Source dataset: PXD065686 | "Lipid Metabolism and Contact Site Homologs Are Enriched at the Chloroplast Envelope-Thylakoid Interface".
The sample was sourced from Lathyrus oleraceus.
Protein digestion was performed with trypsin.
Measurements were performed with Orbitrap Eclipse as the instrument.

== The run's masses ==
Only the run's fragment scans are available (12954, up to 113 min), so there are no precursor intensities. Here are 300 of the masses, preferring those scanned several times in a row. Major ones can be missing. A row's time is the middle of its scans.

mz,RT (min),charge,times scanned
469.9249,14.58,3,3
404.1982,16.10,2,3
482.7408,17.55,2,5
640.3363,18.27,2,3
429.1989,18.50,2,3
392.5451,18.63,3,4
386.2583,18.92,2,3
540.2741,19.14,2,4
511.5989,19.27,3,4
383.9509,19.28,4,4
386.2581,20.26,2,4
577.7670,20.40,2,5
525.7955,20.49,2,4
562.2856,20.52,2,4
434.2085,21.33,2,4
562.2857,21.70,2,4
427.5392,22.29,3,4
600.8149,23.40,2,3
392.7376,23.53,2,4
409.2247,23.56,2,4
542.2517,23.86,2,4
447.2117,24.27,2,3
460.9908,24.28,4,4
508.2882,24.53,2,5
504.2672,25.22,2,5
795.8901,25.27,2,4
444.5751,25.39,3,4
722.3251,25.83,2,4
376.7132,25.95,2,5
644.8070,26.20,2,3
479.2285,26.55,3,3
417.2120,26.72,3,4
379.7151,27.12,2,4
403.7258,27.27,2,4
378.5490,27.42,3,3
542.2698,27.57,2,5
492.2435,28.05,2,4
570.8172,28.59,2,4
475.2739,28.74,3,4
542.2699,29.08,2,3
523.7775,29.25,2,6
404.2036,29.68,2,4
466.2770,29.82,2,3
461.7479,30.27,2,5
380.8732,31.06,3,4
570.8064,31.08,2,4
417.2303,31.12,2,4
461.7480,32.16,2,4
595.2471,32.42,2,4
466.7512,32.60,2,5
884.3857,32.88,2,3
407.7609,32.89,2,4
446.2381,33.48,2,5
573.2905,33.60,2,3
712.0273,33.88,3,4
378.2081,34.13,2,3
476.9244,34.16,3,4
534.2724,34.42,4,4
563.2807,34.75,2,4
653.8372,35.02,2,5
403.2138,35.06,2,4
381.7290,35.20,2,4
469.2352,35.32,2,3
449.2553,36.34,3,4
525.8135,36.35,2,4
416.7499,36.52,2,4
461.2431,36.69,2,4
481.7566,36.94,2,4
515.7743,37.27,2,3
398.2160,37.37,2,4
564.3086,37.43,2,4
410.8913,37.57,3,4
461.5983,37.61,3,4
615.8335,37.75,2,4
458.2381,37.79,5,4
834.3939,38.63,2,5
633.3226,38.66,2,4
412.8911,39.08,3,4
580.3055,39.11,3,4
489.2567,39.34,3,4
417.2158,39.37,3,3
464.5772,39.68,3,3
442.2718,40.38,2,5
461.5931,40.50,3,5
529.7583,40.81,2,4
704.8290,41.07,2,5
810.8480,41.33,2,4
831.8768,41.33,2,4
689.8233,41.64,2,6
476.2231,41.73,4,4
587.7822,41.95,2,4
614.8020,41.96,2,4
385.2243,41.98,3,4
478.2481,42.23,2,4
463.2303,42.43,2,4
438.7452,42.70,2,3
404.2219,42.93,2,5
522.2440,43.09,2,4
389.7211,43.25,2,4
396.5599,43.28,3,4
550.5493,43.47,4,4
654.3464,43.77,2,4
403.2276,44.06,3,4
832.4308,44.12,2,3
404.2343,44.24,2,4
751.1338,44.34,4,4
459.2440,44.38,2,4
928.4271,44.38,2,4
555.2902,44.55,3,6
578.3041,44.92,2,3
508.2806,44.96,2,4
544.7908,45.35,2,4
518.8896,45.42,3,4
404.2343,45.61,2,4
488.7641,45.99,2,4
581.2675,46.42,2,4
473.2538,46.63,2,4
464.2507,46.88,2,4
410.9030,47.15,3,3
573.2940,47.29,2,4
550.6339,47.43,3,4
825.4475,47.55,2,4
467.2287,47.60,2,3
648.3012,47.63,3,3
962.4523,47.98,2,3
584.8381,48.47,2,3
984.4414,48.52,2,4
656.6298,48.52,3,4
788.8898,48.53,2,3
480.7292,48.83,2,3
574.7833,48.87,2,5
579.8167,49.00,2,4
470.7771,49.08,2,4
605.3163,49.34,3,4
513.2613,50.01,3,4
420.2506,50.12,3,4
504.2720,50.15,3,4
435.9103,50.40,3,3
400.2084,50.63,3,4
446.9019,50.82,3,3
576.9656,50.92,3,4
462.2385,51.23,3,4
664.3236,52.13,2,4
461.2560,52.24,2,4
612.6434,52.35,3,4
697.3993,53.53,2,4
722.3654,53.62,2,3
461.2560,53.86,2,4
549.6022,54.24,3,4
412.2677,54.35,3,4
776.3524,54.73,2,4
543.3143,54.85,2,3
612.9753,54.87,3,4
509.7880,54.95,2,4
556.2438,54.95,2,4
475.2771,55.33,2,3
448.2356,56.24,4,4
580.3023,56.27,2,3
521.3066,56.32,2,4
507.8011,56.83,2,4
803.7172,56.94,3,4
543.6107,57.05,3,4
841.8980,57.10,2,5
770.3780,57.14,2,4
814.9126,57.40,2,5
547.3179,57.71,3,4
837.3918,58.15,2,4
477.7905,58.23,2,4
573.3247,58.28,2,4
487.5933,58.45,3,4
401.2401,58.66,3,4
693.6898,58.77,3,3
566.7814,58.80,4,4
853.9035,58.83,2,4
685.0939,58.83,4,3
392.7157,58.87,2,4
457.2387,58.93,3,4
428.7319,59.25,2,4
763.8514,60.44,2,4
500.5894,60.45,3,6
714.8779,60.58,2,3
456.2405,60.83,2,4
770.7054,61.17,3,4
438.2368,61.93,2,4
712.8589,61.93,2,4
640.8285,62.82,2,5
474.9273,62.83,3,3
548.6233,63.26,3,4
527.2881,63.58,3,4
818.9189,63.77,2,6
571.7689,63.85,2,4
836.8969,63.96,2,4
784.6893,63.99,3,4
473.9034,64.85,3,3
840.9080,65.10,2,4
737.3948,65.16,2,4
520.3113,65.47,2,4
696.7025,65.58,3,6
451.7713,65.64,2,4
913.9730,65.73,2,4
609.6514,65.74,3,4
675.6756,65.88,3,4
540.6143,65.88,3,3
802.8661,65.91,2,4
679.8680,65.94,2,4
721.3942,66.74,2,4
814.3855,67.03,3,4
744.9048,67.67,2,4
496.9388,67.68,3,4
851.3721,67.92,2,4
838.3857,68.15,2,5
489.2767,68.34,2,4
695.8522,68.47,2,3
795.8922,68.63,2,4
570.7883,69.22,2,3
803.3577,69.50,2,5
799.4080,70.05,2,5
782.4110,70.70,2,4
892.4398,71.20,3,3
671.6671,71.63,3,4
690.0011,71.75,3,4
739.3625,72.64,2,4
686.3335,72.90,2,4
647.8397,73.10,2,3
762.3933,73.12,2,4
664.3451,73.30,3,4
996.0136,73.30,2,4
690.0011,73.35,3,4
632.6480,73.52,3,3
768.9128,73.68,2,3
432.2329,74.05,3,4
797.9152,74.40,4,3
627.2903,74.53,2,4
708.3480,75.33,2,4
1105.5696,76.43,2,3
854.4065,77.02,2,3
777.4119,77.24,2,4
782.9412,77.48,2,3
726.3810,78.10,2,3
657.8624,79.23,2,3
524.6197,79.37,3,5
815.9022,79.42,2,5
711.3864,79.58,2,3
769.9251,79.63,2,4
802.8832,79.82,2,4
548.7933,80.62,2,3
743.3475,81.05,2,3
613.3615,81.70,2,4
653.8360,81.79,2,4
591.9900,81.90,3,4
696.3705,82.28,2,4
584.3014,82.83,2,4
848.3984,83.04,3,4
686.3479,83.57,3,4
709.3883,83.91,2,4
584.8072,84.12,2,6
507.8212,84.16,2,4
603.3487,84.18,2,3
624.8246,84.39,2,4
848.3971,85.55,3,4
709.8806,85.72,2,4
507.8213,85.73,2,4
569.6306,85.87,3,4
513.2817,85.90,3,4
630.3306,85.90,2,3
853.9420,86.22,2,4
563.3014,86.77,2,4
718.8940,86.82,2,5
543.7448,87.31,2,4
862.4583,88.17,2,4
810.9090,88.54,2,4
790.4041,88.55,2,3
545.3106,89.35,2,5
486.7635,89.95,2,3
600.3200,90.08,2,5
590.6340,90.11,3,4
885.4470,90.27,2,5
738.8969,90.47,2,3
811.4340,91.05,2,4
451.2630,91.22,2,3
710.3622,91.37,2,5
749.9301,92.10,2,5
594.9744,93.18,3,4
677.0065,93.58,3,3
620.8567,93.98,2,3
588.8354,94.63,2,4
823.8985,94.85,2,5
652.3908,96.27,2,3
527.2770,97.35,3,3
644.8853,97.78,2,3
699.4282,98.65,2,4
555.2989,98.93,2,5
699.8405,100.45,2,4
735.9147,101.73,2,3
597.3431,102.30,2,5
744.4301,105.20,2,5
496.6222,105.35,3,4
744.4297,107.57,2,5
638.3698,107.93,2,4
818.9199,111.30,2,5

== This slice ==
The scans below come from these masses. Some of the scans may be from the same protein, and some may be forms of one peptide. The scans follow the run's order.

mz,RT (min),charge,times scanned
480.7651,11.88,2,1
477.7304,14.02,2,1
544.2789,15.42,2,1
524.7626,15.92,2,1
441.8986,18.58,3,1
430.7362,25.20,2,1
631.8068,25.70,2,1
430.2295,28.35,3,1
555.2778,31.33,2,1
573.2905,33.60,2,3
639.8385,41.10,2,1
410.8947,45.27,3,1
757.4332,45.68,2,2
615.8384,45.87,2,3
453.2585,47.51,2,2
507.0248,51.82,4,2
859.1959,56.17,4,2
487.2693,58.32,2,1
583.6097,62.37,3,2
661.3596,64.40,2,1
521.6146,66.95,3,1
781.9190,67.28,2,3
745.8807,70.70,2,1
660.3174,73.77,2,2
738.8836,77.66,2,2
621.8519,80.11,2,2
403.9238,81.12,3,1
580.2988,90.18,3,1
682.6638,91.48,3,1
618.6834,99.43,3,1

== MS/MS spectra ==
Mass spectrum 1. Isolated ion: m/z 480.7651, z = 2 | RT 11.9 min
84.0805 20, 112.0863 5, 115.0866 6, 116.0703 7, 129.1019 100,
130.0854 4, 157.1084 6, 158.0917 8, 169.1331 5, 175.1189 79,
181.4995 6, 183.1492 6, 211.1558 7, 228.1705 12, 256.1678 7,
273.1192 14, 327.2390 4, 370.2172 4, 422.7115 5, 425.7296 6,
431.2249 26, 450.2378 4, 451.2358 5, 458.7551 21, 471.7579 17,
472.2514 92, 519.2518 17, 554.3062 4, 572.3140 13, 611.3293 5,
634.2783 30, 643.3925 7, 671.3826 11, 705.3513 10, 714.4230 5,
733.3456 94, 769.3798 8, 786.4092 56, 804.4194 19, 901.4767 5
Top hit: RVNTTVDR, near certain
Source protein: DNA-binding protein PD2 (O04697)
Annotation: {"R-NH3 immonium": 112.0863, "y1-H2O": 157.1084, "y1-NH3": 158.0917, "y1": 175.1189, "y2-NH3": 273.1192, "b3": 370.2172, "prec-H2O^2": 471.7579, "prec-NH3^2": 472.2514, "b5-H2O": 554.3062, "b5": 572.3140, "b6": 671.3826, "y6": 705.3513, "b7-NH3": 769.3798, "b7": 786.4092, "y7": 804.4194}
Probable second peptide in the scan: VKVDENTR, 2+, precursor 480.76. Ions: b2 228.1705, b3 327.2390, y4 519.2518, y5 634.2783, y6 733.3456

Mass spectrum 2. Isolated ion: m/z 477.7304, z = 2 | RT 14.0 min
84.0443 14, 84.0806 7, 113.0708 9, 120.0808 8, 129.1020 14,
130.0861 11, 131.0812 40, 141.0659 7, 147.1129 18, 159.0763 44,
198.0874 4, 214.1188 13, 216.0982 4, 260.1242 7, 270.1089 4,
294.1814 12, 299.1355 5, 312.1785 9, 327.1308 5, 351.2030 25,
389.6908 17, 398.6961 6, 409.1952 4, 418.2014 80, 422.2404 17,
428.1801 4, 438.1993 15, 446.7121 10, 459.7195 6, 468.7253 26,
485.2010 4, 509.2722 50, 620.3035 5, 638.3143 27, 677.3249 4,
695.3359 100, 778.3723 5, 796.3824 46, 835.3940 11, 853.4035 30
Top hit: TGTGESAGFK, near certain
Source protein: PsbP domain-containing protein 3 (KIW84_050260, A0A9D4WJ57)
Annotation: {"E-H2O immonium": 84.0443, "K-NH3 immonium": 84.0806, "F immonium": 120.0808, "y1-H2O": 129.1020, "y1-NH3": 130.0861, "a2": 131.0812, "b2-H2O": 141.0659, "y1": 147.1129, "b2": 159.0763, "int(GTG-H2O)": 198.0874, "int(GTG)": 216.0982, "b3": 260.1242, "y2": 294.1814, "b4-H2O": 299.1355, "y3": 351.2030, "y8-H2O^2": 389.6908, "y8^2": 398.6961, "y9-H2O^2": 418.2014, "y4": 422.2404, "b5-H2O": 428.1801, "prec-H2O^2": 468.7253, "y5": 509.2722, "y6-H2O": 620.3035, "y6": 638.3143, "y7-H2O": 677.3249, "y7": 695.3359, "y8-H2O": 778.3723, "y8": 796.3824, "y9-H2O": 835.3940, "y9": 853.4035}

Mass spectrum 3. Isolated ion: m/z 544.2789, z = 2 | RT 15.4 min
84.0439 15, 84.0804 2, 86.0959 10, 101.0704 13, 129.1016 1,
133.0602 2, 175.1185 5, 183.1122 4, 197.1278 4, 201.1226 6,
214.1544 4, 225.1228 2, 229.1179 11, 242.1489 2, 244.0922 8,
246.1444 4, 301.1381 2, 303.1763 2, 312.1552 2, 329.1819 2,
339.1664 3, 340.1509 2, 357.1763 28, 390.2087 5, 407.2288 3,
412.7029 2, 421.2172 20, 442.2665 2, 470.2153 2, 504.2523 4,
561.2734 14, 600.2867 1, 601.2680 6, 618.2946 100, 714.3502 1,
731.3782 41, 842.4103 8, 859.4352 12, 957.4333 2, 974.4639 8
Top hit: LDQLGGNSQR, near certain
Source protein: DNA-binding protein PD2 (O04697)
Annotation: {"Q-NH3 immonium": 84.0439, "L/I immonium": 86.0959, "Q immonium": 101.0704, "y1": 175.1185, "a2": 201.1226, "int(QL-CO)": 214.1544, "b2": 229.1179, "int(QL)": 242.1489, "int(DQ)": 244.0922, "y6-NH3^2": 301.1381, "y2": 303.1763, "a3": 329.1819, "b3-H2O": 339.1664, "b3-NH3": 340.1509, "b3": 357.1763, "y3": 390.2087, "y8-H2O^2": 421.2172, "y4": 504.2523, "y5": 561.2734, "y6-H2O": 600.2867, "y6-NH3": 601.2680, "y6": 618.2946, "y7-NH3": 714.3502, "y7": 731.3782, "y8-NH3": 842.4103, "y8": 859.4352, "y9-NH3": 957.4333, "y9": 974.4639}

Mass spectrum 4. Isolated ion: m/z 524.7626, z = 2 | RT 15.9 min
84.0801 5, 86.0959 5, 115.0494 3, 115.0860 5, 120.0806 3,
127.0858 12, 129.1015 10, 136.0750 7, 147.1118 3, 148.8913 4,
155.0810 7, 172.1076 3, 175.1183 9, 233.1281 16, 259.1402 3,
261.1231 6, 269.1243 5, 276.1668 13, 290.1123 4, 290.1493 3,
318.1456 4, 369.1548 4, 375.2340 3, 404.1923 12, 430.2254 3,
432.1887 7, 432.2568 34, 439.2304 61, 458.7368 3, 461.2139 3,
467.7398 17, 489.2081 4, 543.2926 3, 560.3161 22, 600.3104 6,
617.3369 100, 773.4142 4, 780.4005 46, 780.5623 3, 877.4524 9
Top hit: GGGPYGQGVTR, near certain
Source protein: Thylakoid lumenal 15 kDa protein 1, chloroplastic (KIW84_053625, A0A9D4WT81)
Annotation: {"b2": 115.0494, "int(GP-CO)": 127.0858, "Y immonium": 136.0750, "int(GP)": 155.0810, "y1": 175.1183, "int(PY-CO)": 233.1281, "y2-NH3": 259.1402, "int(PY)": 261.1231, "b4": 269.1243, "y2": 276.1668, "int(GPY)": 318.1456, "y3": 375.2340, "a5": 404.1923, "y8-H2O^2": 430.2254, "b5": 432.1887, "y4": 432.2568, "y8^2": 439.2304, "y9-H2O^2": 458.7368, "a6": 461.2139, "y9^2": 467.7398, "b6": 489.2081, "y5-NH3": 543.2926, "y5": 560.3161, "y6-NH3": 600.3104, "y6": 617.3369, "y7": 780.4005, "y8": 877.4524}

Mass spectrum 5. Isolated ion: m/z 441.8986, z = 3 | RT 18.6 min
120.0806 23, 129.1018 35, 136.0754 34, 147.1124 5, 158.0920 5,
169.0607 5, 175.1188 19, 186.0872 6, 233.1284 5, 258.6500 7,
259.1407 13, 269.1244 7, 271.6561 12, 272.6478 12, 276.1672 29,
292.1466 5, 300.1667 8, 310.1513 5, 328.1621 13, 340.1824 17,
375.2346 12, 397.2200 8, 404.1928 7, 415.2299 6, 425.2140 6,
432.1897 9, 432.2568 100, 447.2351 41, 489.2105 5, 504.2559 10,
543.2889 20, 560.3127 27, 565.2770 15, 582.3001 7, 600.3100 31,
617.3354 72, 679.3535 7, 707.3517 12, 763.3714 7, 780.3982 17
Against scan 4, the neutral mass is about 275.16 Da heavier. Shared peaks include that scan's y1, y3, y4, y5, y6 and y7. Shifted by that mass: scan 4's b5 to 707.3517 (b7 here).
Top hit: FKGGGPYGQGVTR, very likely
Source protein: Thylakoid lumenal 15 kDa protein 1, chloroplastic (KIW84_053625, A0A9D4WT81)
Annotation: {"F immonium": 120.0806, "Y immonium": 136.0754, "y1-NH3": 158.0920, "y1": 175.1188, "int(GQ)": 186.0872, "b2-NH3": 259.1407, "int(GGGP)": 269.1244, "y5-H2O^2": 271.6561, "b6^2": 272.6478, "b2": 276.1672, "y6-H2O^2": 300.1667, "y3": 375.2346, "y4-NH3": 415.2299, "y4": 432.2568, "b5": 447.2351, "y5-NH3": 543.2889, "y5": 560.3127, "y6-NH3": 600.3100, "y6": 617.3354, "a7": 679.3535, "b7": 707.3517, "y7-NH3": 763.3714, "y7": 780.3982}

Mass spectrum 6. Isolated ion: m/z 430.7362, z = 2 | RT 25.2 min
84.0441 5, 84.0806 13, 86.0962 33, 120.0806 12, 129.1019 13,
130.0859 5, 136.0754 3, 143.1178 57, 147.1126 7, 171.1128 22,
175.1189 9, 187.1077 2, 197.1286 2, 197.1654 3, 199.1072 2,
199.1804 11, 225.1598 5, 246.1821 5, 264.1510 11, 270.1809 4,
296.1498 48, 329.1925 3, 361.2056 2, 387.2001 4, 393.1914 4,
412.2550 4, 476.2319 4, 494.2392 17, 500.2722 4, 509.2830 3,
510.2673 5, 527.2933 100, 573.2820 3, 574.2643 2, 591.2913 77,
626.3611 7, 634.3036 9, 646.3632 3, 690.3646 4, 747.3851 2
Top hit: GLVPTM[+15.9949]AR, near certain
Source protein: Mitochondrial carnitine/acylcarnitine carrier-like protein (KIW84_043524, A0A9D4XIK2)
Annotation: {"L/I immonium": 86.0962, "a2": 143.1178, "b2": 171.1128, "y1": 175.1189, "int(VP)": 197.1286, "int(PT)": 199.1072, "y5-CH4SO^2": 264.1510, "b3": 270.1809, "y5^2": 296.1498, "y3-CH4SO": 329.1925, "y3": 393.1914, "y4-H2O": 476.2319, "y4": 494.2392, "y5-CH4SO": 527.2933, "y5-H2O": 573.2820, "y5-NH3": 574.2643, "y5": 591.2913, "y6-CH4SO": 626.3611, "y6": 690.3646}

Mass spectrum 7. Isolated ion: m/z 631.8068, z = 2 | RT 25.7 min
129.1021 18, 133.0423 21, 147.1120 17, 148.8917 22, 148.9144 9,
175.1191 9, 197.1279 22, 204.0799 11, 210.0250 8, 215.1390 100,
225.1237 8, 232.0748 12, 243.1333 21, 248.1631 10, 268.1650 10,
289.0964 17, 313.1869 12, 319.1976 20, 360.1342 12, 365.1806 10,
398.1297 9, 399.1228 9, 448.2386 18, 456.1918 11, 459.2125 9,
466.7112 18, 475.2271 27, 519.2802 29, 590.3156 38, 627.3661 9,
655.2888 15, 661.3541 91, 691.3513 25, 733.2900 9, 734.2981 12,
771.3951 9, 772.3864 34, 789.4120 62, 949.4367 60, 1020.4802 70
Top hit: ELAC[+57.0215]QAAAEATK, near certain
Source protein: ATP-dependent RNA helicase (KIW84_045452, A0A9D4XNA1)
Annotation: {"y1-H2O": 129.1021, "C(cam) immonium": 133.0423, "y1": 147.1120, "int(AC[+57.0215]-CO)": 204.0799, "a2": 215.1390, "b2-H2O": 225.1237, "int(AC[+57.0215])": 232.0748, "b2": 243.1333, "y2": 248.1631, "int(C[+57.0215]Q)": 289.0964, "y3": 319.1976, "int(AC[+57.0215]Q)": 360.1342, "y4": 448.2386, "b4-H2O": 456.1918, "y9-NH3^2": 466.7112, "y9^2": 475.2271, "y5": 519.2802, "y6": 590.3156, "b6-H2O": 655.2888, "y7": 661.3541, "y8-H2O": 771.3951, "y8-NH3": 772.3864, "y8": 789.4120, "y9": 949.4367, "y10": 1020.4802}

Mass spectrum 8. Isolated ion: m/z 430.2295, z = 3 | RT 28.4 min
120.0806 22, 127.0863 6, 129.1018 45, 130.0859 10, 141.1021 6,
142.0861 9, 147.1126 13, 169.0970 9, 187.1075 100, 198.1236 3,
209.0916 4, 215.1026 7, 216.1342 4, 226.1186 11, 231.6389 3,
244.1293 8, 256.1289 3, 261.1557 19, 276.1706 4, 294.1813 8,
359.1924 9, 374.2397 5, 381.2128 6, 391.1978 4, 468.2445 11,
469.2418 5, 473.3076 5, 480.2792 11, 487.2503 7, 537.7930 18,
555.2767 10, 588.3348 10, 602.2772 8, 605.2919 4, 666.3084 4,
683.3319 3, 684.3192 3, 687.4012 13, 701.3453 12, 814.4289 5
Top hit: DVDGSKVDVINK, near certain
Source protein: DNA-binding protein PD2 (O04697)
Annotation: {"y1-H2O": 129.1018, "y1-NH3": 130.0859, "y1": 147.1126, "a2": 187.1075, "int(SK-H2O)": 198.1236, "b2": 215.1026, "int(SK)": 216.1342, "y2-NH3": 244.1293, "y2": 261.1557, "y3": 374.2397, "y4": 473.3076, "y9^2": 480.2792, "y10^2": 537.7930, "y5": 588.3348, "b6": 602.2772, "b7-H2O": 683.3319, "b7-NH3": 684.3192, "y6": 687.4012, "b7": 701.3453}
Probable second peptide in the scan: FKDVDESSSFK, 3+, precursor 430.21. Ions: b2 276.1706, y2 294.1813, y3 381.2128, b3 391.1978, y4 468.2445, y5 555.2767, b5 605.2919

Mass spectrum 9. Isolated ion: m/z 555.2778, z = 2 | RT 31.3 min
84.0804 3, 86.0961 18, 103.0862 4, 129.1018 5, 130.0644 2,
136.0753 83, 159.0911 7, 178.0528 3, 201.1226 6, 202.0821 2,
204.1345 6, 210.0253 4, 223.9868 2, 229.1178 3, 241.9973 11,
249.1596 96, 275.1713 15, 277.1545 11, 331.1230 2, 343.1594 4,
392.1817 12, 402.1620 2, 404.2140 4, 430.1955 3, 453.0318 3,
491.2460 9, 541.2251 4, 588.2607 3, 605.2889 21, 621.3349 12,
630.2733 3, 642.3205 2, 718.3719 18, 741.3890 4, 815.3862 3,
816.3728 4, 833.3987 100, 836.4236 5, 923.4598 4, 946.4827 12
Top hit: YIDINSEAGK, near certain
Source protein: NADP-dependent oxidoreductase domain-containing protein (KIW84_063352, A0A9D4W998)
Annotation: {"K-NH3 immonium": 84.0804, "L/I immonium": 86.0961, "y1-H2O": 129.1018, "Y immonium": 136.0753, "int(ID-CO)": 201.1226, "int(NS)": 202.0821, "y2": 204.1345, "int(ID)": 229.1178, "a2": 249.1596, "y3": 275.1713, "b2": 277.1545, "int(NSE)": 331.1230, "int(DIN)": 343.1594, "b3": 392.1817, "int(NSEA)": 402.1620, "y4": 404.2140, "int(DINS)": 430.1955, "y5": 491.2460, "y6-NH3": 588.2607, "y6": 605.2889, "y7": 718.3719, "y8-H2O": 815.3862, "y8-NH3": 816.3728, "y8": 833.3987, "y9": 946.4827}

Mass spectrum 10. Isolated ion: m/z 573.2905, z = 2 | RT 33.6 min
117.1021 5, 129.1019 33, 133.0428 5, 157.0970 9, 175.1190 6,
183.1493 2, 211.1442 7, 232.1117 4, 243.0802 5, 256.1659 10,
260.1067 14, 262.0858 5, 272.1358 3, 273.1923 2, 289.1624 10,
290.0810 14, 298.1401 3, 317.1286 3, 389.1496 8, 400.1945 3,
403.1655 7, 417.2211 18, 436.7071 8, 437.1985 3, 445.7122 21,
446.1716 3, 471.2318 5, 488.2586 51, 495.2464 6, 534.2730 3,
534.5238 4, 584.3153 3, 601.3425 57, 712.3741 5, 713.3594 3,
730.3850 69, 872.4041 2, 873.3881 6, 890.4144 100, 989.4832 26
Top hit: GVVC[+57.0215]ELAQNR, near certain
Source protein: Protein TIC110, chloroplastic (TIC110, O24303)
Annotation: {"a2": 129.1019, "C(cam) immonium": 133.0428, "b2": 157.0970, "y1": 175.1190, "int(VC[+57.0215]-CO)": 232.1117, "b3": 256.1659, "int(VC[+57.0215])": 260.1067, "int(C[+57.0215]E-CO)": 262.0858, "y2-NH3": 272.1358, "y2": 289.1624, "int(C[+57.0215]E)": 290.0810, "int(VC[+57.0215]E)": 389.1496, "y3-NH3": 400.1945, "int(C[+57.0215]EL)": 403.1655, "y3": 417.2211, "y7-H2O^2": 436.7071, "y7-NH3^2": 437.1985, "y7^2": 445.7122, "y4-NH3": 471.2318, "y4": 488.2586, "y8^2": 495.2464, "y5-NH3": 584.3153, "y5": 601.3425, "y6-H2O": 712.3741, "y6-NH3": 713.3594, "y6": 730.3850, "y7-H2O": 872.4041, "y7-NH3": 873.3881, "y7": 890.4144, "y8": 989.4832}

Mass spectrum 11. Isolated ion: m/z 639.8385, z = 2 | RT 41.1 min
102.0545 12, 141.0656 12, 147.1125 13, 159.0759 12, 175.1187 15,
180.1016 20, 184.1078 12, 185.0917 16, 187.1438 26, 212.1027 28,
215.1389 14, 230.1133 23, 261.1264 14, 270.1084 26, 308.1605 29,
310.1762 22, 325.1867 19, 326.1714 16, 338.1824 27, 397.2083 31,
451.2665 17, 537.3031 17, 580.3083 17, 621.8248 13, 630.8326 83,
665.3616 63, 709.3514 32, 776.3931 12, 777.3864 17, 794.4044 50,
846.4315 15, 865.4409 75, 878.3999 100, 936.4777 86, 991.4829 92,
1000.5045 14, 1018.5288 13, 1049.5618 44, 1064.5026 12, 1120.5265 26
Top hit: QTIAAEGAGGLYK, near certain
Source protein: Mitochondrial carnitine/acylcarnitine carrier-like protein (KIW84_043524, A0A9D4XIK2)
Annotation: {"E immonium": 102.0545, "y1": 147.1125, "int(TI-CO)": 187.1438, "b2-H2O": 212.1027, "int(TI)": 215.1389, "b2": 230.1133, "y2": 310.1762, "b3-H2O": 325.1867, "b3-NH3": 326.1714, "b4-NH3": 397.2083, "y5": 537.3031, "prec-H2O^2": 630.8326, "y7": 665.3616, "y8-H2O": 776.3931, "y8": 794.4044, "y9": 865.4409, "y10": 936.4777, "y11": 1049.5618}

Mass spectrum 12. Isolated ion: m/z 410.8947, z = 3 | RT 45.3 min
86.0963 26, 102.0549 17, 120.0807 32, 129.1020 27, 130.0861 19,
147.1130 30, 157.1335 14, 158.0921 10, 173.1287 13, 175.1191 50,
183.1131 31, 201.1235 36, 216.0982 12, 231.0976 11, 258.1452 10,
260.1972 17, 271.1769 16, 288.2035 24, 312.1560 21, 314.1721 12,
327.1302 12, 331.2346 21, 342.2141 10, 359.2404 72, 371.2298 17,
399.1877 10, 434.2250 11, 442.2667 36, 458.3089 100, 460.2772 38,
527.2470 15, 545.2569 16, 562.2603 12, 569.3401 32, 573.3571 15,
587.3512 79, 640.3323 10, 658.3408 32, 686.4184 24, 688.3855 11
Top hit: VTESQVEVAIR, near certain
Source protein: Protein TIC110, chloroplastic (TIC110, O24303)
Annotation: {"L/I immonium": 86.0963, "E immonium": 102.0549, "y1-NH3": 158.0921, "a2": 173.1287, "y1": 175.1191, "b2-H2O": 183.1131, "b2": 201.1235, "int(SQ)": 216.0982, "int(TE)": 231.0976, "y2-NH3": 271.1769, "y2": 288.2035, "b3-H2O": 312.1560, "y3-NH3": 342.2141, "y3": 359.2404, "b4-H2O": 399.1877, "y4": 458.3089, "b5-H2O": 527.2470, "b5": 545.2569, "y5-H2O": 569.3401, "y5": 587.3512, "y6": 686.4184}
Probable second peptide in the scan: KELATDIEALK, 3+, precursor 410.90. Ions: y1 147.1130, b2 258.1452, y2 260.1972, y3 331.2346, b3 371.2298, b4 442.2667, y4 460.2772, y5 573.3571, b6 658.3408, y6 688.3855

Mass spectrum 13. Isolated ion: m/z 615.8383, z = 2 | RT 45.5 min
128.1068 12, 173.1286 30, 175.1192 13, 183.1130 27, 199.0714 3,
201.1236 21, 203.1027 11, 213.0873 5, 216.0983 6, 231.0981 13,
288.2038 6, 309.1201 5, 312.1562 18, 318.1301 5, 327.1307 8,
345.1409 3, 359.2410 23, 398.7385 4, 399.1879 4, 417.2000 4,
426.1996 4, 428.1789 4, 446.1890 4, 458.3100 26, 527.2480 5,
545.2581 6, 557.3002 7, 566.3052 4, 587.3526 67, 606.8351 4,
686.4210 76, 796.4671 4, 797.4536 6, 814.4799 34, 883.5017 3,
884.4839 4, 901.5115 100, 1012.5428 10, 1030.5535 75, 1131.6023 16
Same neutral mass as scan 12, at another charge and at about the same time. Shared peaks include scan 12's b2, b5, y1, y2, y3, y4, y5 and y6.
Top hit: VTESQVEVAIR, near certain
Source protein: Protein TIC110, chloroplastic (TIC110, O24303)
Annotation: {"a2": 173.1286, "y1": 175.1192, "b2-H2O": 183.1130, "b2": 201.1236, "int(TE-CO)": 203.1027, "int(TE-H2O)": 213.0873, "int(SQ)": 216.0983, "int(TE)": 231.0981, "y2": 288.2038, "b3-H2O": 312.1562, "int(TES)": 318.1301, "int(ESQ-H2O)": 327.1307, "int(ESQ)": 345.1409, "y3": 359.2410, "y7-H2O^2": 398.7385, "b4-H2O": 399.1879, "b4": 417.2000, "int(TESQ)": 446.1890, "y4": 458.3100, "b5-H2O": 527.2480, "b5": 545.2581, "y10-H2O^2": 557.3002, "y10^2": 566.3052, "y5": 587.3526, "prec-H2O^2": 606.8351, "y6": 686.4210, "y7-H2O": 796.4671, "y7-NH3": 797.4536, "y7": 814.4799, "y8-H2O": 883.5017, "y8-NH3": 884.4839, "y8": 901.5115, "y9-H2O": 1012.5428, "y9": 1030.5535, "y10": 1131.6023}

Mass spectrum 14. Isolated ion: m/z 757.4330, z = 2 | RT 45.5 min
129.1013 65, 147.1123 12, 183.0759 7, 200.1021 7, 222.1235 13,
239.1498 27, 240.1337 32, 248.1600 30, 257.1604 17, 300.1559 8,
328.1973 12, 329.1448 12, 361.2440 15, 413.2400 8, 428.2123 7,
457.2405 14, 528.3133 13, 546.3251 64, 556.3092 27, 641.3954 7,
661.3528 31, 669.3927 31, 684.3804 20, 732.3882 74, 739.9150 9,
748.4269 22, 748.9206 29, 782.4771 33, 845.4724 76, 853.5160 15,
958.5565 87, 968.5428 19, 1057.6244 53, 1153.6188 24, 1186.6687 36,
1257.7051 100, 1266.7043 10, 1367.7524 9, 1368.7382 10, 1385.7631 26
Top hit: KQAEVLLADGQLTK, near certain
Source protein: Protein TIC110, chloroplastic (TIC110, O24303)
Annotation: {"y1-H2O": 129.1013, "y1": 147.1123, "int(QA)": 200.1021, "b2-H2O": 239.1498, "b2-NH3": 240.1337, "y2": 248.1600, "b2": 257.1604, "int(AEV)": 300.1559, "b3": 328.1973, "int(QAE)": 329.1448, "y3": 361.2440, "int(AEVL)": 413.2400, "int(QAEV)": 428.2123, "b4": 457.2405, "y5-H2O": 528.3133, "y5": 546.3251, "b5": 556.3092, "a6": 641.3954, "y6": 661.3528, "b6": 669.3927, "b13^2": 684.3804, "y7": 732.3882, "prec-H2O^2": 748.4269, "prec-NH3^2": 748.9206, "b7": 782.4771, "y8": 845.4724, "b8": 853.5160, "y9": 958.5565, "b9": 968.5428, "y10": 1057.6244, "b11": 1153.6188, "y11": 1186.6687, "y12": 1257.7051, "b12": 1266.7043, "b13": 1367.7524, "y13-NH3": 1368.7382, "y13": 1385.7631}

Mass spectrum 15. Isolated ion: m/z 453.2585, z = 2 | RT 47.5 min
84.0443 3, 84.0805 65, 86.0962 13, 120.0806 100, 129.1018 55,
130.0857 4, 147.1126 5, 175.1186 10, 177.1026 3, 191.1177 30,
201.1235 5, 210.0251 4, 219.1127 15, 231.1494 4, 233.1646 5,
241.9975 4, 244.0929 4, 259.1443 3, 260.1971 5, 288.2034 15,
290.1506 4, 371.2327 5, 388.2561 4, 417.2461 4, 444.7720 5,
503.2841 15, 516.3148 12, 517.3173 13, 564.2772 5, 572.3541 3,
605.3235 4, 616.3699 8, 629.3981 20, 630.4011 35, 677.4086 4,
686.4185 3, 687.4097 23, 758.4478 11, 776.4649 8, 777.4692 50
Top hit: FAALN[+0.9840]QLK, near certain
Source protein: Protein TIC110, chloroplastic (TIC110, O24303)
Annotation: {"Q-NH3 immonium": 84.0443, "K-NH3 immonium": 84.0805, "L/I immonium": 86.0962, "F immonium": 120.0806, "y1-H2O": 129.1018, "y1-NH3": 130.0857, "y1": 147.1126, "a2": 191.1177, "b2": 219.1127, "int(N[+0.9840]Q)": 244.0929, "y2": 260.1971, "b3": 290.1506, "y3-NH3": 371.2327, "y3": 388.2561, "y4": 503.2841, "y5": 616.3699, "y6": 687.4097, "y7": 758.4478}

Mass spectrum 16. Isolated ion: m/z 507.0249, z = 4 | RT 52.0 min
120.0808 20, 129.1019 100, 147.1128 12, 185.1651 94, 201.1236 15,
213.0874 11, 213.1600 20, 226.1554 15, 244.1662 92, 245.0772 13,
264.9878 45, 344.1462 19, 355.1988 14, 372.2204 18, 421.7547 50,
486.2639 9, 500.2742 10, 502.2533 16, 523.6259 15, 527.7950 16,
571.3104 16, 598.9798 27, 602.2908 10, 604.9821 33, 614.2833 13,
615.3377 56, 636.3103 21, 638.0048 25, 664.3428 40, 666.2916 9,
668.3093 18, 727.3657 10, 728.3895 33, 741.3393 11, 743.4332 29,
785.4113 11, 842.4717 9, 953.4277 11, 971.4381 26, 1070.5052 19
Top hit: LVEDIKGESPDVKIEEPK, near certain
Source protein: Protein TIC110, chloroplastic (TIC110, O24303)
Annotation: {"y1-H2O": 129.1019, "y1": 147.1128, "a2": 185.1651, "int(PD)": 213.0874, "b2": 213.1600, "y2-H2O": 226.1554, "y2": 244.1662, "int(ED)": 245.0772, "int(VED)": 344.1462, "y3-H2O": 355.1988, "y6^2": 372.2204, "y7^2": 421.7547, "int(KIEE)": 500.2742, "y4": 502.2533, "y14^3": 523.6259, "y9^2": 527.7950, "y10^2": 571.3104, "y16^3": 604.9821, "y5": 615.3377, "y17^3": 638.0048, "y12^2": 664.3428, "y13^2": 728.3895, "y6": 743.4332}

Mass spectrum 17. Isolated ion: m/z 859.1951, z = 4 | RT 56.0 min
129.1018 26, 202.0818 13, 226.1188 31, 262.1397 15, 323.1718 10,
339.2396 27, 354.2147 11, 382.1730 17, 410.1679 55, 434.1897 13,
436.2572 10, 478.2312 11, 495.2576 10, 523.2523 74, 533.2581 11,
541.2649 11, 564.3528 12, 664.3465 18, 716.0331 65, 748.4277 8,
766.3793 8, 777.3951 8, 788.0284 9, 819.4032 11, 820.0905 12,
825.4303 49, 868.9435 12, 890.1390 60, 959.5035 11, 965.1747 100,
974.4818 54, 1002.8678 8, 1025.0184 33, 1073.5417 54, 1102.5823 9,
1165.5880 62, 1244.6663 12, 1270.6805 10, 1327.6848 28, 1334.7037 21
Top hit: EPSNLPQPLKPSPPSQSPPQPQKPSSAVVGDDK, very likely
Source protein: Light-harvesting complex-like protein ohp2 (KIW84_065149, A0A9D5A721)
Annotation: {"y1-H2O": 129.1018, "int(SN)": 202.0818, "int(PQ)": 226.1188, "y2": 262.1397, "int(PQP)": 323.1718, "int(PLK)": 339.2396, "int(PQK)": 354.2147, "b4-H2O": 410.1679, "y4": 434.1897, "int(LPQP)": 436.2572, "b5-H2O": 523.2523, "y5": 533.2581, "b5": 541.2649, "int(PQPLK)": 564.3528, "y13^2": 664.3465, "y21^3": 716.0331, "b7": 766.3793, "y23^3": 777.3951, "y24^3": 820.0905, "y16^2": 825.4303, "y17^2": 868.9435, "y26^3": 890.1390, "y28^3": 965.1747, "y10": 974.4818, "y29^3": 1002.8678, "y20^2": 1025.0184, "y21^2": 1073.5417, "y11": 1102.5823, "y23^2": 1165.5880, "b12-H2O": 1270.6805, "y13": 1327.6848, "y26^2": 1334.7037}

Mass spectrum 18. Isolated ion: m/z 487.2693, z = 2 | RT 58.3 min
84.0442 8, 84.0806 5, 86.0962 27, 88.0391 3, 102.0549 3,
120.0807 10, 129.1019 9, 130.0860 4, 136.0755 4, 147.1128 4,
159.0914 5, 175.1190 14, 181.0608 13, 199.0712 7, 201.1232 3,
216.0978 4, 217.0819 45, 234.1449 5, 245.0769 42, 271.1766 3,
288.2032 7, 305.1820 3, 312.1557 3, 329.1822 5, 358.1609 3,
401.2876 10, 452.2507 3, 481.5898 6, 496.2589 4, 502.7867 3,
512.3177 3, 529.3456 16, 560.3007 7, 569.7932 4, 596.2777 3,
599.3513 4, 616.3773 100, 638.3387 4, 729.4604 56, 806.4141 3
Top hit: unknown

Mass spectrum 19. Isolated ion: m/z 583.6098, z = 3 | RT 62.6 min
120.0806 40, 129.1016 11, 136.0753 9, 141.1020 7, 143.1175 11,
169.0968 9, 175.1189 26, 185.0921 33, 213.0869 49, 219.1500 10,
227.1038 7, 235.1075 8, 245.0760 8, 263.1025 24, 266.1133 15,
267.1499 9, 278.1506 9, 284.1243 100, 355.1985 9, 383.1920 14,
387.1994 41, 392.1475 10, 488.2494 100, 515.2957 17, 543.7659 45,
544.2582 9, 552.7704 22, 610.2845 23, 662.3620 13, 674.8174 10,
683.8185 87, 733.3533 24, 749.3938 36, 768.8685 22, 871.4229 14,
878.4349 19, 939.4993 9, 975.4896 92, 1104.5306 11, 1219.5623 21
Top hit: DPAVFDEPESFKPDR, near certain
Source protein: Uncharacterized protein (KIW84_057316, A0A9D5ANP0)
Annotation: {"F immonium": 120.0806, "int(PA-CO)": 141.1020, "int(PA)": 169.0968, "y1": 175.1189, "a2": 185.0921, "b2": 213.0869, "int(EP)": 227.1038, "int(SF)": 235.1075, "int(DE)": 245.0760, "int(FD)": 263.1025, "b3-H2O": 266.1133, "b3": 284.1243, "a4": 355.1985, "b4": 383.1920, "y3": 387.1994, "int(FDE)": 392.1475, "y8^2": 488.2494, "y4": 515.2957, "y9-H2O^2": 543.7659, "y9-NH3^2": 544.2582, "y9^2": 552.7704, "y10^2": 610.2845, "y5": 662.3620, "y11-H2O^2": 674.8174, "y11^2": 683.8185, "y12^2": 733.3533, "y6": 749.3938, "y13^2": 768.8685, "y7": 878.4349, "y8": 975.4896, "y9": 1104.5306, "y10": 1219.5623}

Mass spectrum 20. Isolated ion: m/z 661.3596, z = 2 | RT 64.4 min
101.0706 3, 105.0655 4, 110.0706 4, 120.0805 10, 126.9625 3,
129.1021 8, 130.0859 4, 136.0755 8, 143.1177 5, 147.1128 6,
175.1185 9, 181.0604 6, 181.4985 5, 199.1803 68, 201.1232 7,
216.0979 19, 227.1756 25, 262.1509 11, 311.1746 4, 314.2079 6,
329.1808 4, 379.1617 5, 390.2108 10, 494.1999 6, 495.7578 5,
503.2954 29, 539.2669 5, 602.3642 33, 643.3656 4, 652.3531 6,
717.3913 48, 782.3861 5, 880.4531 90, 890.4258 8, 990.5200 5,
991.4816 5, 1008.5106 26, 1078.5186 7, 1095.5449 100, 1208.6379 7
Top hit: LLSQYDVLQSR, near certain
Source protein: Pentatricopeptide repeat-containing protein (KIW84_070720, A0A9D4VGT8)
Annotation: {"Q immonium": 101.0706, "Y immonium": 136.0755, "y1": 175.1185, "a2": 199.1803, "int(LS)": 201.1232, "int(SQ)": 216.0979, "b2": 227.1756, "y2": 262.1509, "int(LSQ-H2O)": 311.1746, "b3": 314.2079, "int(LSQ)": 329.1808, "int(SQY)": 379.1617, "y3": 390.2108, "y8-H2O^2": 495.7578, "y4": 503.2954, "y9-H2O^2": 539.2669, "y5": 602.3642, "prec-H2O^2": 652.3531, "y6": 717.3913, "y7": 880.4531, "y8-NH3": 991.4816, "y8": 1008.5106, "y9-NH3": 1078.5186, "y9": 1095.5449, "y10": 1208.6379}

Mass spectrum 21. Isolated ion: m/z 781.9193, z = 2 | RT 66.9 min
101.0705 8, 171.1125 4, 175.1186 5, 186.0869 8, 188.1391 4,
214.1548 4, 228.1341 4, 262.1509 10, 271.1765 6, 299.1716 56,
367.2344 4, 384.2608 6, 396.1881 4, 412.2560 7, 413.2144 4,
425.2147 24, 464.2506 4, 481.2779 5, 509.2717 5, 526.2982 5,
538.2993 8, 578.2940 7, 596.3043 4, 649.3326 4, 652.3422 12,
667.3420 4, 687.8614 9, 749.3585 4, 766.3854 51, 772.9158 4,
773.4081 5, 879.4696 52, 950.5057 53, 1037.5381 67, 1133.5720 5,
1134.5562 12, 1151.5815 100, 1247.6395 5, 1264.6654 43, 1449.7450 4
Top hit: IGQLNSAINNIYSR, near certain
Source protein: Uncharacterized protein (KIW84_040770, A0A9D5AKI6)
Annotation: {"Q immonium": 101.0705, "b2": 171.1125, "y1": 175.1186, "int(GQ)": 186.0869, "int(LN)": 228.1341, "y2": 262.1509, "a3": 271.1765, "b3": 299.1716, "a4": 384.2608, "b4": 412.2560, "int(GQLN)": 413.2144, "y3": 425.2147, "b5-NH3": 509.2717, "b5": 526.2982, "y4": 538.2993, "b6-NH3": 596.3043, "y5": 652.3422, "b7-NH3": 667.3420, "y12-H2O^2": 687.8614, "y6-NH3": 749.3585, "y6": 766.3854, "prec-H2O^2": 772.9158, "prec-NH3^2": 773.4081, "y7": 879.4696, "y8": 950.5057, "y9": 1037.5381, "y10-H2O": 1133.5720, "y10-NH3": 1134.5562, "y10": 1151.5815, "y11-NH3": 1247.6395, "y11": 1264.6654, "y13": 1449.7450}

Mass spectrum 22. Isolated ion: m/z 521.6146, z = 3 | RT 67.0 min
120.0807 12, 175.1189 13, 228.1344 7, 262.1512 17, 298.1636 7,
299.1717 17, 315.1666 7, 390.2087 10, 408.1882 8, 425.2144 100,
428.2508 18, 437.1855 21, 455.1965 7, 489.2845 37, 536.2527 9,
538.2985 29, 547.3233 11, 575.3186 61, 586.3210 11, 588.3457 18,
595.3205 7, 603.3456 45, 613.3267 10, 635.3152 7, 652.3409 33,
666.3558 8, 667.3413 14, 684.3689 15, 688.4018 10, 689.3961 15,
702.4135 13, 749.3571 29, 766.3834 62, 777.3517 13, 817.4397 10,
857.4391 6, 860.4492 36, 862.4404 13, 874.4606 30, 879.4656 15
The same neutral mass as scan 21, at another charge and at about the same time. Shared peaks include that scan's b3, y1, y2, y3, y4, y5, y6 and y7.
Top hit: IGQLNSAINNIYSR, near certain
Source protein: Uncharacterized protein (KIW84_040770, A0A9D5AKI6)
Annotation: {"y1": 175.1189, "int(LN)": 228.1344, "y2": 262.1512, "b3": 299.1717, "y3-NH3": 408.1882, "y3": 425.2144, "y4": 538.2985, "b6-H2O": 595.3205, "b6": 613.3267, "y5-NH3": 635.3152, "y5": 652.3409, "b7-H2O": 666.3558, "b7-NH3": 667.3413, "b7": 684.3689, "y6-NH3": 749.3571, "y6": 766.3834, "y7-NH3": 862.4404, "y7": 879.4656}
Probable second peptide in the scan: KGELFLGDVNTQLK, 3+, precursor 521.29. Ions: b3 315.1666, b4 428.2508, b5 575.3186, y5 603.3456, b6 688.4018, y6 702.4135, y7 817.4397, b8 860.4492, y8 874.4606

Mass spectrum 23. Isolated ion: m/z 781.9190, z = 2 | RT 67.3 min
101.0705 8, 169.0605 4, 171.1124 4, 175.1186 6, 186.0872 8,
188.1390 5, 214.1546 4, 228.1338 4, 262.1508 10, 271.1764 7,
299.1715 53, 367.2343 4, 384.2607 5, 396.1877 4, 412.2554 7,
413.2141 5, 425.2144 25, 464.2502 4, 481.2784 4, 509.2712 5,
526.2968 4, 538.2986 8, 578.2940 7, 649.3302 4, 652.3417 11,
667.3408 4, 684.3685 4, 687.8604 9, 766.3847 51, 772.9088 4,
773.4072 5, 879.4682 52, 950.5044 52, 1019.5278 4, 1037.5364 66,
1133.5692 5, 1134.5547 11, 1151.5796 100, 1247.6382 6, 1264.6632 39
Same precursor as scan 21 and at about the same time. The peaks in common include that scan's y4, y5, y6, y7, y8, y9, y10 and y11.
Top hit: IGQLNSAINNIYSR, near certain
Source protein: Uncharacterized protein (KIW84_040770, A0A9D5AKI6)
Annotation: {"Q immonium": 101.0705, "b2": 171.1124, "y1": 175.1186, "int(GQ)": 186.0872, "int(LN)": 228.1338, "y2": 262.1508, "a3": 271.1764, "b3": 299.1715, "a4": 384.2607, "b4": 412.2554, "int(GQLN)": 413.2141, "y3": 425.2144, "b5-NH3": 509.2712, "b5": 526.2968, "y4": 538.2986, "y5": 652.3417, "b7-NH3": 667.3408, "b7": 684.3685, "y12-H2O^2": 687.8604, "y6": 766.3847, "prec-H2O^2": 772.9088, "prec-NH3^2": 773.4072, "y7": 879.4682, "y8": 950.5044, "y9-H2O": 1019.5278, "y9": 1037.5364, "y10-H2O": 1133.5692, "y10-NH3": 1134.5547, "y10": 1151.5796, "y11-NH3": 1247.6382, "y11": 1264.6632}

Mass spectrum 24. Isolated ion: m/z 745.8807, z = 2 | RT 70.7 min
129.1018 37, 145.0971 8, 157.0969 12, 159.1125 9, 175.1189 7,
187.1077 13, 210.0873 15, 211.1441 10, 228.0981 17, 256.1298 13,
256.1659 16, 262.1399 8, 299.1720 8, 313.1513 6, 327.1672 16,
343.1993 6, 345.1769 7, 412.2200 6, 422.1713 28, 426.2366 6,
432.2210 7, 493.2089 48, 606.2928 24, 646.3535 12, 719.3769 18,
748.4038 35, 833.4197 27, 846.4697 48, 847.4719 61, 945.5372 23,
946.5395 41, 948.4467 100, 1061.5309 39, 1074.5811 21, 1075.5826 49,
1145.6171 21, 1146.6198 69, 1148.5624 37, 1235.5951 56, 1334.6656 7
Top hit: GVVSSLN[+0.9840]NLLAC[+57.0215]DK, very likely
Source protein: a variant or close relative of Protein TIC110, chloroplastic (TIC110, O24303)
Annotation: {"a2": 129.1018, "b2": 157.0969, "int(VS-CO)": 159.1125, "int(VS)": 187.1077, "b3": 256.1659, "y2": 262.1399, "b4": 343.1993, "b5-H2O": 412.2200, "y3": 422.1713, "y4": 493.2089, "y5": 606.2928, "y6": 719.3769, "y7": 833.4197, "y8": 948.4467, "y9": 1061.5309, "y10": 1148.5624, "y11": 1235.5951, "y12": 1334.6656}

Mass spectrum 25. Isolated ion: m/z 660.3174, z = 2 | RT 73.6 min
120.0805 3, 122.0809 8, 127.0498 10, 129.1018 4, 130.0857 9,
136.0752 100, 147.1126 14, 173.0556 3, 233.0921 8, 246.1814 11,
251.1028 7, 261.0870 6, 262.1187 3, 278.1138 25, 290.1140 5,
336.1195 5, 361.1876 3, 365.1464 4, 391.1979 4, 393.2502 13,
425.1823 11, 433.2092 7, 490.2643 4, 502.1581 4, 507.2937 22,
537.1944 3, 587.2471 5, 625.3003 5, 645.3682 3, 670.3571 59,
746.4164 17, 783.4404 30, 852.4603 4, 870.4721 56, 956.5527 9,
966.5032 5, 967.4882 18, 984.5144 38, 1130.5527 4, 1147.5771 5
Top hit: GDYNSLYNFVK, near certain
Source protein: Uncharacterized protein (KIW84_057316, A0A9D5ANP0)
Annotation: {"F immonium": 120.0805, "y1-H2O": 129.1018, "y1-NH3": 130.0857, "Y immonium": 136.0752, "y1": 147.1126, "b2": 173.0556, "y2": 246.1814, "int(NF)": 262.1187, "int(YN)": 278.1138, "b3": 336.1195, "int(NFV)": 361.1876, "int(YNS)": 365.1464, "int(LYN)": 391.1979, "y3": 393.2502, "int(YNF)": 425.1823, "y4-NH3": 490.2643, "y4": 507.2937, "b5": 537.1944, "y5": 670.3571, "y6": 783.4404, "y7-H2O": 852.4603, "y7": 870.4721, "y8-H2O": 966.5032, "y8-NH3": 967.4882, "y8": 984.5144, "y9-NH3": 1130.5527, "y9": 1147.5771}

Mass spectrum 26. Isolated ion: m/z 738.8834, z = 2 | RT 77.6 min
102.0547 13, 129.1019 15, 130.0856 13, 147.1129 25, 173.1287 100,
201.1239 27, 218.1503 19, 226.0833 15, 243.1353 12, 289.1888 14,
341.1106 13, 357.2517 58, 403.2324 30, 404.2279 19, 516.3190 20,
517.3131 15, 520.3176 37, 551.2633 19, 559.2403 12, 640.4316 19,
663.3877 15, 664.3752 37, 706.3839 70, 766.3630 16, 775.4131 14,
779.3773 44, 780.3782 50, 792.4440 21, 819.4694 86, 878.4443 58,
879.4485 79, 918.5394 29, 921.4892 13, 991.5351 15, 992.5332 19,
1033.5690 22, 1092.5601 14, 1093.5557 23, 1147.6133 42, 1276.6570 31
Top hit: SLENDVLGEYPIK, near certain
Source protein: Protein LUTEIN DEFICIENT 5, chloroplastic (KIW84_033458, A0A9D4XWY2)
Annotation: {"E immonium": 102.0547, "y1-H2O": 129.1019, "y1-NH3": 130.0856, "y1": 147.1129, "a2": 173.1287, "b2": 201.1239, "int(LE)": 243.1353, "y3": 357.2517, "y4": 520.3176, "b5": 559.2403, "y6": 706.3839, "y7": 819.4694, "y8": 918.5394, "y9": 1033.5690, "y10": 1147.6133, "y11": 1276.6570}
Probable second peptide in the scan: LGEHNIDVLEGNEQFINAAK, 3+, precursor 737.71. Ions: y2 218.1503, y3 289.1888, y4 403.2324, y5 516.3190, b5 551.2633, y6 663.3877, b7 779.3773, b8 878.4443, b9 991.5351

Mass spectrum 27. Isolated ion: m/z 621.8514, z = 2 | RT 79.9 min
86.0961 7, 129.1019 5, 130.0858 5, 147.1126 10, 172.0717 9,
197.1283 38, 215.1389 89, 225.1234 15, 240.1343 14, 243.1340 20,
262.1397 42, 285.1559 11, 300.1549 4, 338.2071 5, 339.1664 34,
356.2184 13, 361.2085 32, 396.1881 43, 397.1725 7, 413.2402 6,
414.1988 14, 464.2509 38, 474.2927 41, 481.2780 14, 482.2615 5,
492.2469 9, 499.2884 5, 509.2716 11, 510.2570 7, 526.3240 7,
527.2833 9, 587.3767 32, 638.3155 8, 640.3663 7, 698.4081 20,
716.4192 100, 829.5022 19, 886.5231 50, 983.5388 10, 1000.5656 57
Top hit: ELNGIEILVDK, near certain
Source protein: Protein TIC110, chloroplastic (TIC110, O24303)
Annotation: {"L/I immonium": 86.0961, "y1-H2O": 129.1019, "y1-NH3": 130.0858, "y1": 147.1126, "int(NG)": 172.0717, "a2": 215.1389, "b2-H2O": 225.1234, "b2": 243.1340, "y2": 262.1397, "int(LNG)": 285.1559, "int(GIE)": 300.1549, "int(IEI-H2O)": 338.2071, "b3-H2O": 339.1664, "int(IEI)": 356.2184, "y3": 361.2085, "b4-H2O": 396.1881, "b4-NH3": 397.1725, "int(GIEI)": 413.2402, "b4": 414.1988, "y4": 474.2927, "a5": 499.2884, "b5-H2O": 509.2716, "b5-NH3": 510.2570, "b5": 527.2833, "y5": 587.3767, "b6-H2O": 638.3155, "y6-H2O": 698.4081, "y6": 716.4192, "y7": 829.5022, "y8": 886.5231, "y9-NH3": 983.5388, "y9": 1000.5656}

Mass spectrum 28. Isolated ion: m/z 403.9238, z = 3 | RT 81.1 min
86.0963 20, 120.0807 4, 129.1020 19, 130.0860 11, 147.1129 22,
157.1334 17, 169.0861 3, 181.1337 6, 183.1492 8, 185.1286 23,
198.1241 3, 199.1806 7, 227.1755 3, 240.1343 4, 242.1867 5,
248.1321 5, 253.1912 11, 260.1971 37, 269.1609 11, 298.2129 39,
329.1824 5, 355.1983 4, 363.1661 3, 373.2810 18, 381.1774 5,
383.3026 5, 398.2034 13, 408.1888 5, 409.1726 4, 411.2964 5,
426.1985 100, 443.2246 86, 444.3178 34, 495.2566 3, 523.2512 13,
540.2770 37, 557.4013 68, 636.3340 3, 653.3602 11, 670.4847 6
Top hit: KEANPLLALLK, near certain
Source protein: DNA-binding protein PD2 (O04697)
Annotation: {"L/I immonium": 86.0963, "y1-H2O": 129.1020, "y1-NH3": 130.0860, "y1": 147.1129, "int(LA-CO)": 157.1334, "int(LA)": 185.1286, "int(LL-CO)": 199.1806, "int(LL)": 227.1755, "b2-H2O": 240.1343, "y2-H2O": 242.1867, "y2": 260.1971, "int(LLA)": 298.2129, "b3": 329.1824, "y3": 373.2810, "int(LLAL)": 411.2964, "b4-NH3": 426.1985, "b4": 443.2246, "y4": 444.3178, "b5-NH3": 523.2512, "b5": 540.2770, "y5": 557.4013, "b6-NH3": 636.3340, "b6": 653.3602, "y6": 670.4847}

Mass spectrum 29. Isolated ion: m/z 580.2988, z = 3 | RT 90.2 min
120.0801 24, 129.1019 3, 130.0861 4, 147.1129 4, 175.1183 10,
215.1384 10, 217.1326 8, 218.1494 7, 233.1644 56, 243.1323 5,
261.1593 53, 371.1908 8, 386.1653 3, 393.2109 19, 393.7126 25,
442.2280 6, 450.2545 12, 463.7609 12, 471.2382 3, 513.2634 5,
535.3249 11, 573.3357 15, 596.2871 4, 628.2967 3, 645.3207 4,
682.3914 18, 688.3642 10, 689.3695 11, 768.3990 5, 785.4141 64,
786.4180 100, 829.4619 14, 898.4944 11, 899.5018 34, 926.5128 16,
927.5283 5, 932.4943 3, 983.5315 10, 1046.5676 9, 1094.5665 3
Top hit: LEQAADQGPFFGFIAK, near certain
Source protein: Light-harvesting complex-like protein ohp2 (KIW84_065149, A0A9D5A721)
Annotation: {"F immonium": 120.0801, "y1-H2O": 129.1019, "y1-NH3": 130.0861, "y1": 147.1129, "a2": 215.1384, "y2": 218.1494, "b2": 243.1323, "b3": 371.1908, "int(QAAD)": 386.1653, "b4": 442.2280, "y8^2": 463.7609, "b5": 513.2634, "y5": 535.3249, "int(PFFGF)": 596.2871, "b6": 628.2967, "y6": 682.3914, "y7": 829.4619, "y8": 926.5128, "y9": 983.5315, "y10-NH3": 1094.5665}
Probable second peptide in the scan: IFLPDGLLDR, 2+, precursor 579.83. Ions: y1 175.1183, b2 261.1593, y5 573.3357, y6 688.3642, y7 785.4141, y8 898.4944

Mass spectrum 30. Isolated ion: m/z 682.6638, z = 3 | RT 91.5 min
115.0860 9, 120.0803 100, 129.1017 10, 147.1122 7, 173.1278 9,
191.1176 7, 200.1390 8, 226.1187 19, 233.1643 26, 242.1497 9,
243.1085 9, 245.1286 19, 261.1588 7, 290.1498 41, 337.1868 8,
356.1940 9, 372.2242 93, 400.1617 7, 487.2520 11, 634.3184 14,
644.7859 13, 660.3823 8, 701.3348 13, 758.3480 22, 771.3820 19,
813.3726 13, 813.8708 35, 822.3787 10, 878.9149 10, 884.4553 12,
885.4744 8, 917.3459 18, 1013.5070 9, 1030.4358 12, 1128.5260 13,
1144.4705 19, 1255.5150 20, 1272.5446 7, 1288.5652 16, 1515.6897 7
Top hit: AAFLQNLC[+57.0215]DELHFDPQK, near certain
Source protein: Protein TIC110, chloroplastic (TIC110, O24303)
Annotation: {"a2": 115.0860, "F immonium": 120.0803, "y1-H2O": 129.1017, "y1": 147.1122, "int(PQ)": 226.1187, "int(FL-CO)": 233.1643, "int(LQ)": 242.1497, "int(QN)": 243.1085, "int(FL)": 261.1588, "b3": 290.1498, "int(LQN)": 356.1940, "y3": 372.2242, "int(HFD)": 400.1617, "y4": 487.2520, "y5": 634.3184, "y10^2": 644.7859, "y11^2": 701.3348, "y12^2": 758.3480, "y6": 771.3820, "y13-H2O^2": 813.3726, "y13-NH3^2": 813.8708, "y13^2": 822.3787, "y14^2": 878.9149, "y7": 884.4553, "y8": 1013.5070, "y9": 1128.5260, "y10": 1288.5652, "y12": 1515.6897}

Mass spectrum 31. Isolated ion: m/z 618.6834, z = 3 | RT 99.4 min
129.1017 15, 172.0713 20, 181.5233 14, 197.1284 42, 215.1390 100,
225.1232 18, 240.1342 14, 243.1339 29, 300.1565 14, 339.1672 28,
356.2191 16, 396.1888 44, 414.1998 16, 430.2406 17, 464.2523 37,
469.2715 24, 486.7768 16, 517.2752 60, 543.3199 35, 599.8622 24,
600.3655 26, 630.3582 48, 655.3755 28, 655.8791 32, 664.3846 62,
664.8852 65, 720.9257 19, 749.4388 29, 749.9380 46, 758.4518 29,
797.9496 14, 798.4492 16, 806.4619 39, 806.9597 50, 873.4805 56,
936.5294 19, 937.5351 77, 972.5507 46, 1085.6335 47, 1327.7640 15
Relative to scan 27, the neutral mass is about 611.34 Da heavier. Recurring here: that scan's b2 and b4. Shifted by that mass: scan 27's y1 to 758.4518 (y7 here), y2 to 873.4805 (y8 here), y3 to 972.5507 (y9 here), y4 to 1085.6335 (y10 here), y6 to 1327.7640 (y12 here).
Top hit: ELNGIEILVDKLSSPAR, near certain
Source protein: Protein TIC110, chloroplastic (TIC110, O24303)
Annotation: {"int(NG)": 172.0713, "a2": 215.1390, "b2-H2O": 225.1232, "b2": 243.1339, "int(GIE)": 300.1565, "b3-H2O": 339.1672, "int(IEI)": 356.2191, "b4-H2O": 396.1888, "b4": 414.1998, "y4": 430.2406, "y9^2": 486.7768, "y5": 517.2752, "y10^2": 543.3199, "y11^2": 599.8622, "y11^2+i": 600.3655, "y6": 630.3582, "y12-H2O^2": 655.3755, "y12-H2O^2+i": 655.8791, "y12^2": 664.3846, "y12^2+i": 664.8852, "y13^2": 720.9257, "y14^2": 749.4388, "y14^2+i": 749.9380, "y7": 758.4518, "y15-NH3^2": 797.9496, "y15-NH3^2+i": 798.4492, "y15^2": 806.4619, "y15^2+i": 806.9597, "y8": 873.4805, "y9": 972.5507, "y10": 1085.6335, "y12": 1327.7640}

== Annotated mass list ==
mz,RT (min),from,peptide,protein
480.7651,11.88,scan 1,RVNTTVDR,DNA-binding protein PD2 (O04697)
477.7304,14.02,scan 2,TGTGESAGFK,PsbP domain-containing protein 3 (A0A9D4WJ57)
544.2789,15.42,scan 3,LDQLGGNSQR,DNA-binding protein PD2 (O04697)
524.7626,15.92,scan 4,GGGPYGQGVTR,"Thylakoid lumenal 15 kDa protein 1, chloroplastic (A0A9D4WT81)"
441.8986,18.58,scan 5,FKGGGPYGQGVTR,"Thylakoid lumenal 15 kDa protein 1, chloroplastic (A0A9D4WT81)"
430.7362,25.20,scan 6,GLVPTM[+15.9949]AR,Mitochondrial carnitine/acylcarnitine carrier-like protein (A0A9D4XIK2)
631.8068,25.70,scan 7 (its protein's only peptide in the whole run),ELAC[+57.0215]QAAAEATK,ATP-dependent RNA helicase (A0A9D4XNA1) (rests on one peptide)
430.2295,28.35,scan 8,DVDGSKVDVINK,DNA-binding protein PD2 (O04697)
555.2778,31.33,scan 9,YIDINSEAGK,NADP-dependent oxidoreductase domain-containing protein (A0A9D4W998)
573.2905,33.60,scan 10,GVVC[+57.0215]ELAQNR,TIC110
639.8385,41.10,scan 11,QTIAAEGAGGLYK,Mitochondrial carnitine/acylcarnitine carrier-like protein (A0A9D4XIK2)
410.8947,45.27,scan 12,VTESQVEVAIR,TIC110
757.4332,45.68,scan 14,KQAEVLLADGQLTK,TIC110
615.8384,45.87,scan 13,VTESQVEVAIR,TIC110
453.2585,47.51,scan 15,FAALN[+0.9840]QLK,TIC110
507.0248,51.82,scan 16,LVEDIKGESPDVKIEEPK,TIC110
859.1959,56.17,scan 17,EPSNLPQPLKPSPPSQSPPQPQKPSSAVVGDDK,Light-harvesting complex-like protein ohp2 (A0A9D5A721)
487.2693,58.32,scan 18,no label,-
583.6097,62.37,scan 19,DPAVFDEPESFKPDR,Uncharacterized protein (A0A9D5ANP0)
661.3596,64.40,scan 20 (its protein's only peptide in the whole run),LLSQYDVLQSR,Pentatricopeptide repeat-containing protein (A0A9D4VGT8) (rests on one peptide)
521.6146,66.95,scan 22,IGQLNSAINNIYSR,Uncharacterized protein (A0A9D5AKI6)
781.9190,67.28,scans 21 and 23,IGQLNSAINNIYSR,Uncharacterized protein (A0A9D5AKI6)
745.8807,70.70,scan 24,GVVSSLN[+0.9840]NLLAC[+57.0215]DK,a variant or close relative of TIC110
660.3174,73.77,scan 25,GDYNSLYNFVK,Uncharacterized protein (A0A9D5ANP0)
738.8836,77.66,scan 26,SLENDVLGEYPIK,"Protein LUTEIN DEFICIENT 5, chloroplastic (A0A9D4XWY2)"
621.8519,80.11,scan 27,ELNGIEILVDK,TIC110
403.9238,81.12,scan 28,KEANPLLALLK,DNA-binding protein PD2 (O04697)
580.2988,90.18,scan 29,LEQAADQGPFFGFIAK,Light-harvesting complex-like protein ohp2 (A0A9D5A721)
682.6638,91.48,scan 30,AAFLQNLC[+57.0215]DELHFDPQK,TIC110
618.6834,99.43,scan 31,ELNGIEILVDKLSSPAR,TIC110

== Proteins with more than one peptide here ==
- Scans 1, 3, 8 and 28: 4 peptides of DNA-binding protein PD2 (O04697). These scans cover residues 369-380, 558-575 and 591-601 of its 632 residues.
- Scans 4 and 5: 2 peptides of Thylakoid lumenal 15 kDa protein 1, chloroplastic (KIW84_053625, A0A9D4WT81). These scans cover residues 77-89 of its 219 residues.
- Scans 6 and 11: 2 peptides of Mitochondrial carnitine/acylcarnitine carrier-like protein (KIW84_043524, A0A9D4XIK2). These scans cover residues 55-67 and 173-180 of its 297 residues.
- Scans 10, 12, 13, 14, 15, 16, 24, 27, 30 and 31: 9 peptides of Protein TIC110, chloroplastic (TIC110, O24303) or of its close relatives.
- Scans 17 and 29: 2 peptides of Light-harvesting complex-like protein ohp2 (KIW84_065149, A0A9D5A721). These scans cover residues 84-116 and 140-155 of its 199 residues.
- Scans 19 and 25: 2 peptides of Uncharacterized protein (KIW84_057316, A0A9D5ANP0). These scans cover residues 267-277 and 410-424 of its 493 residues.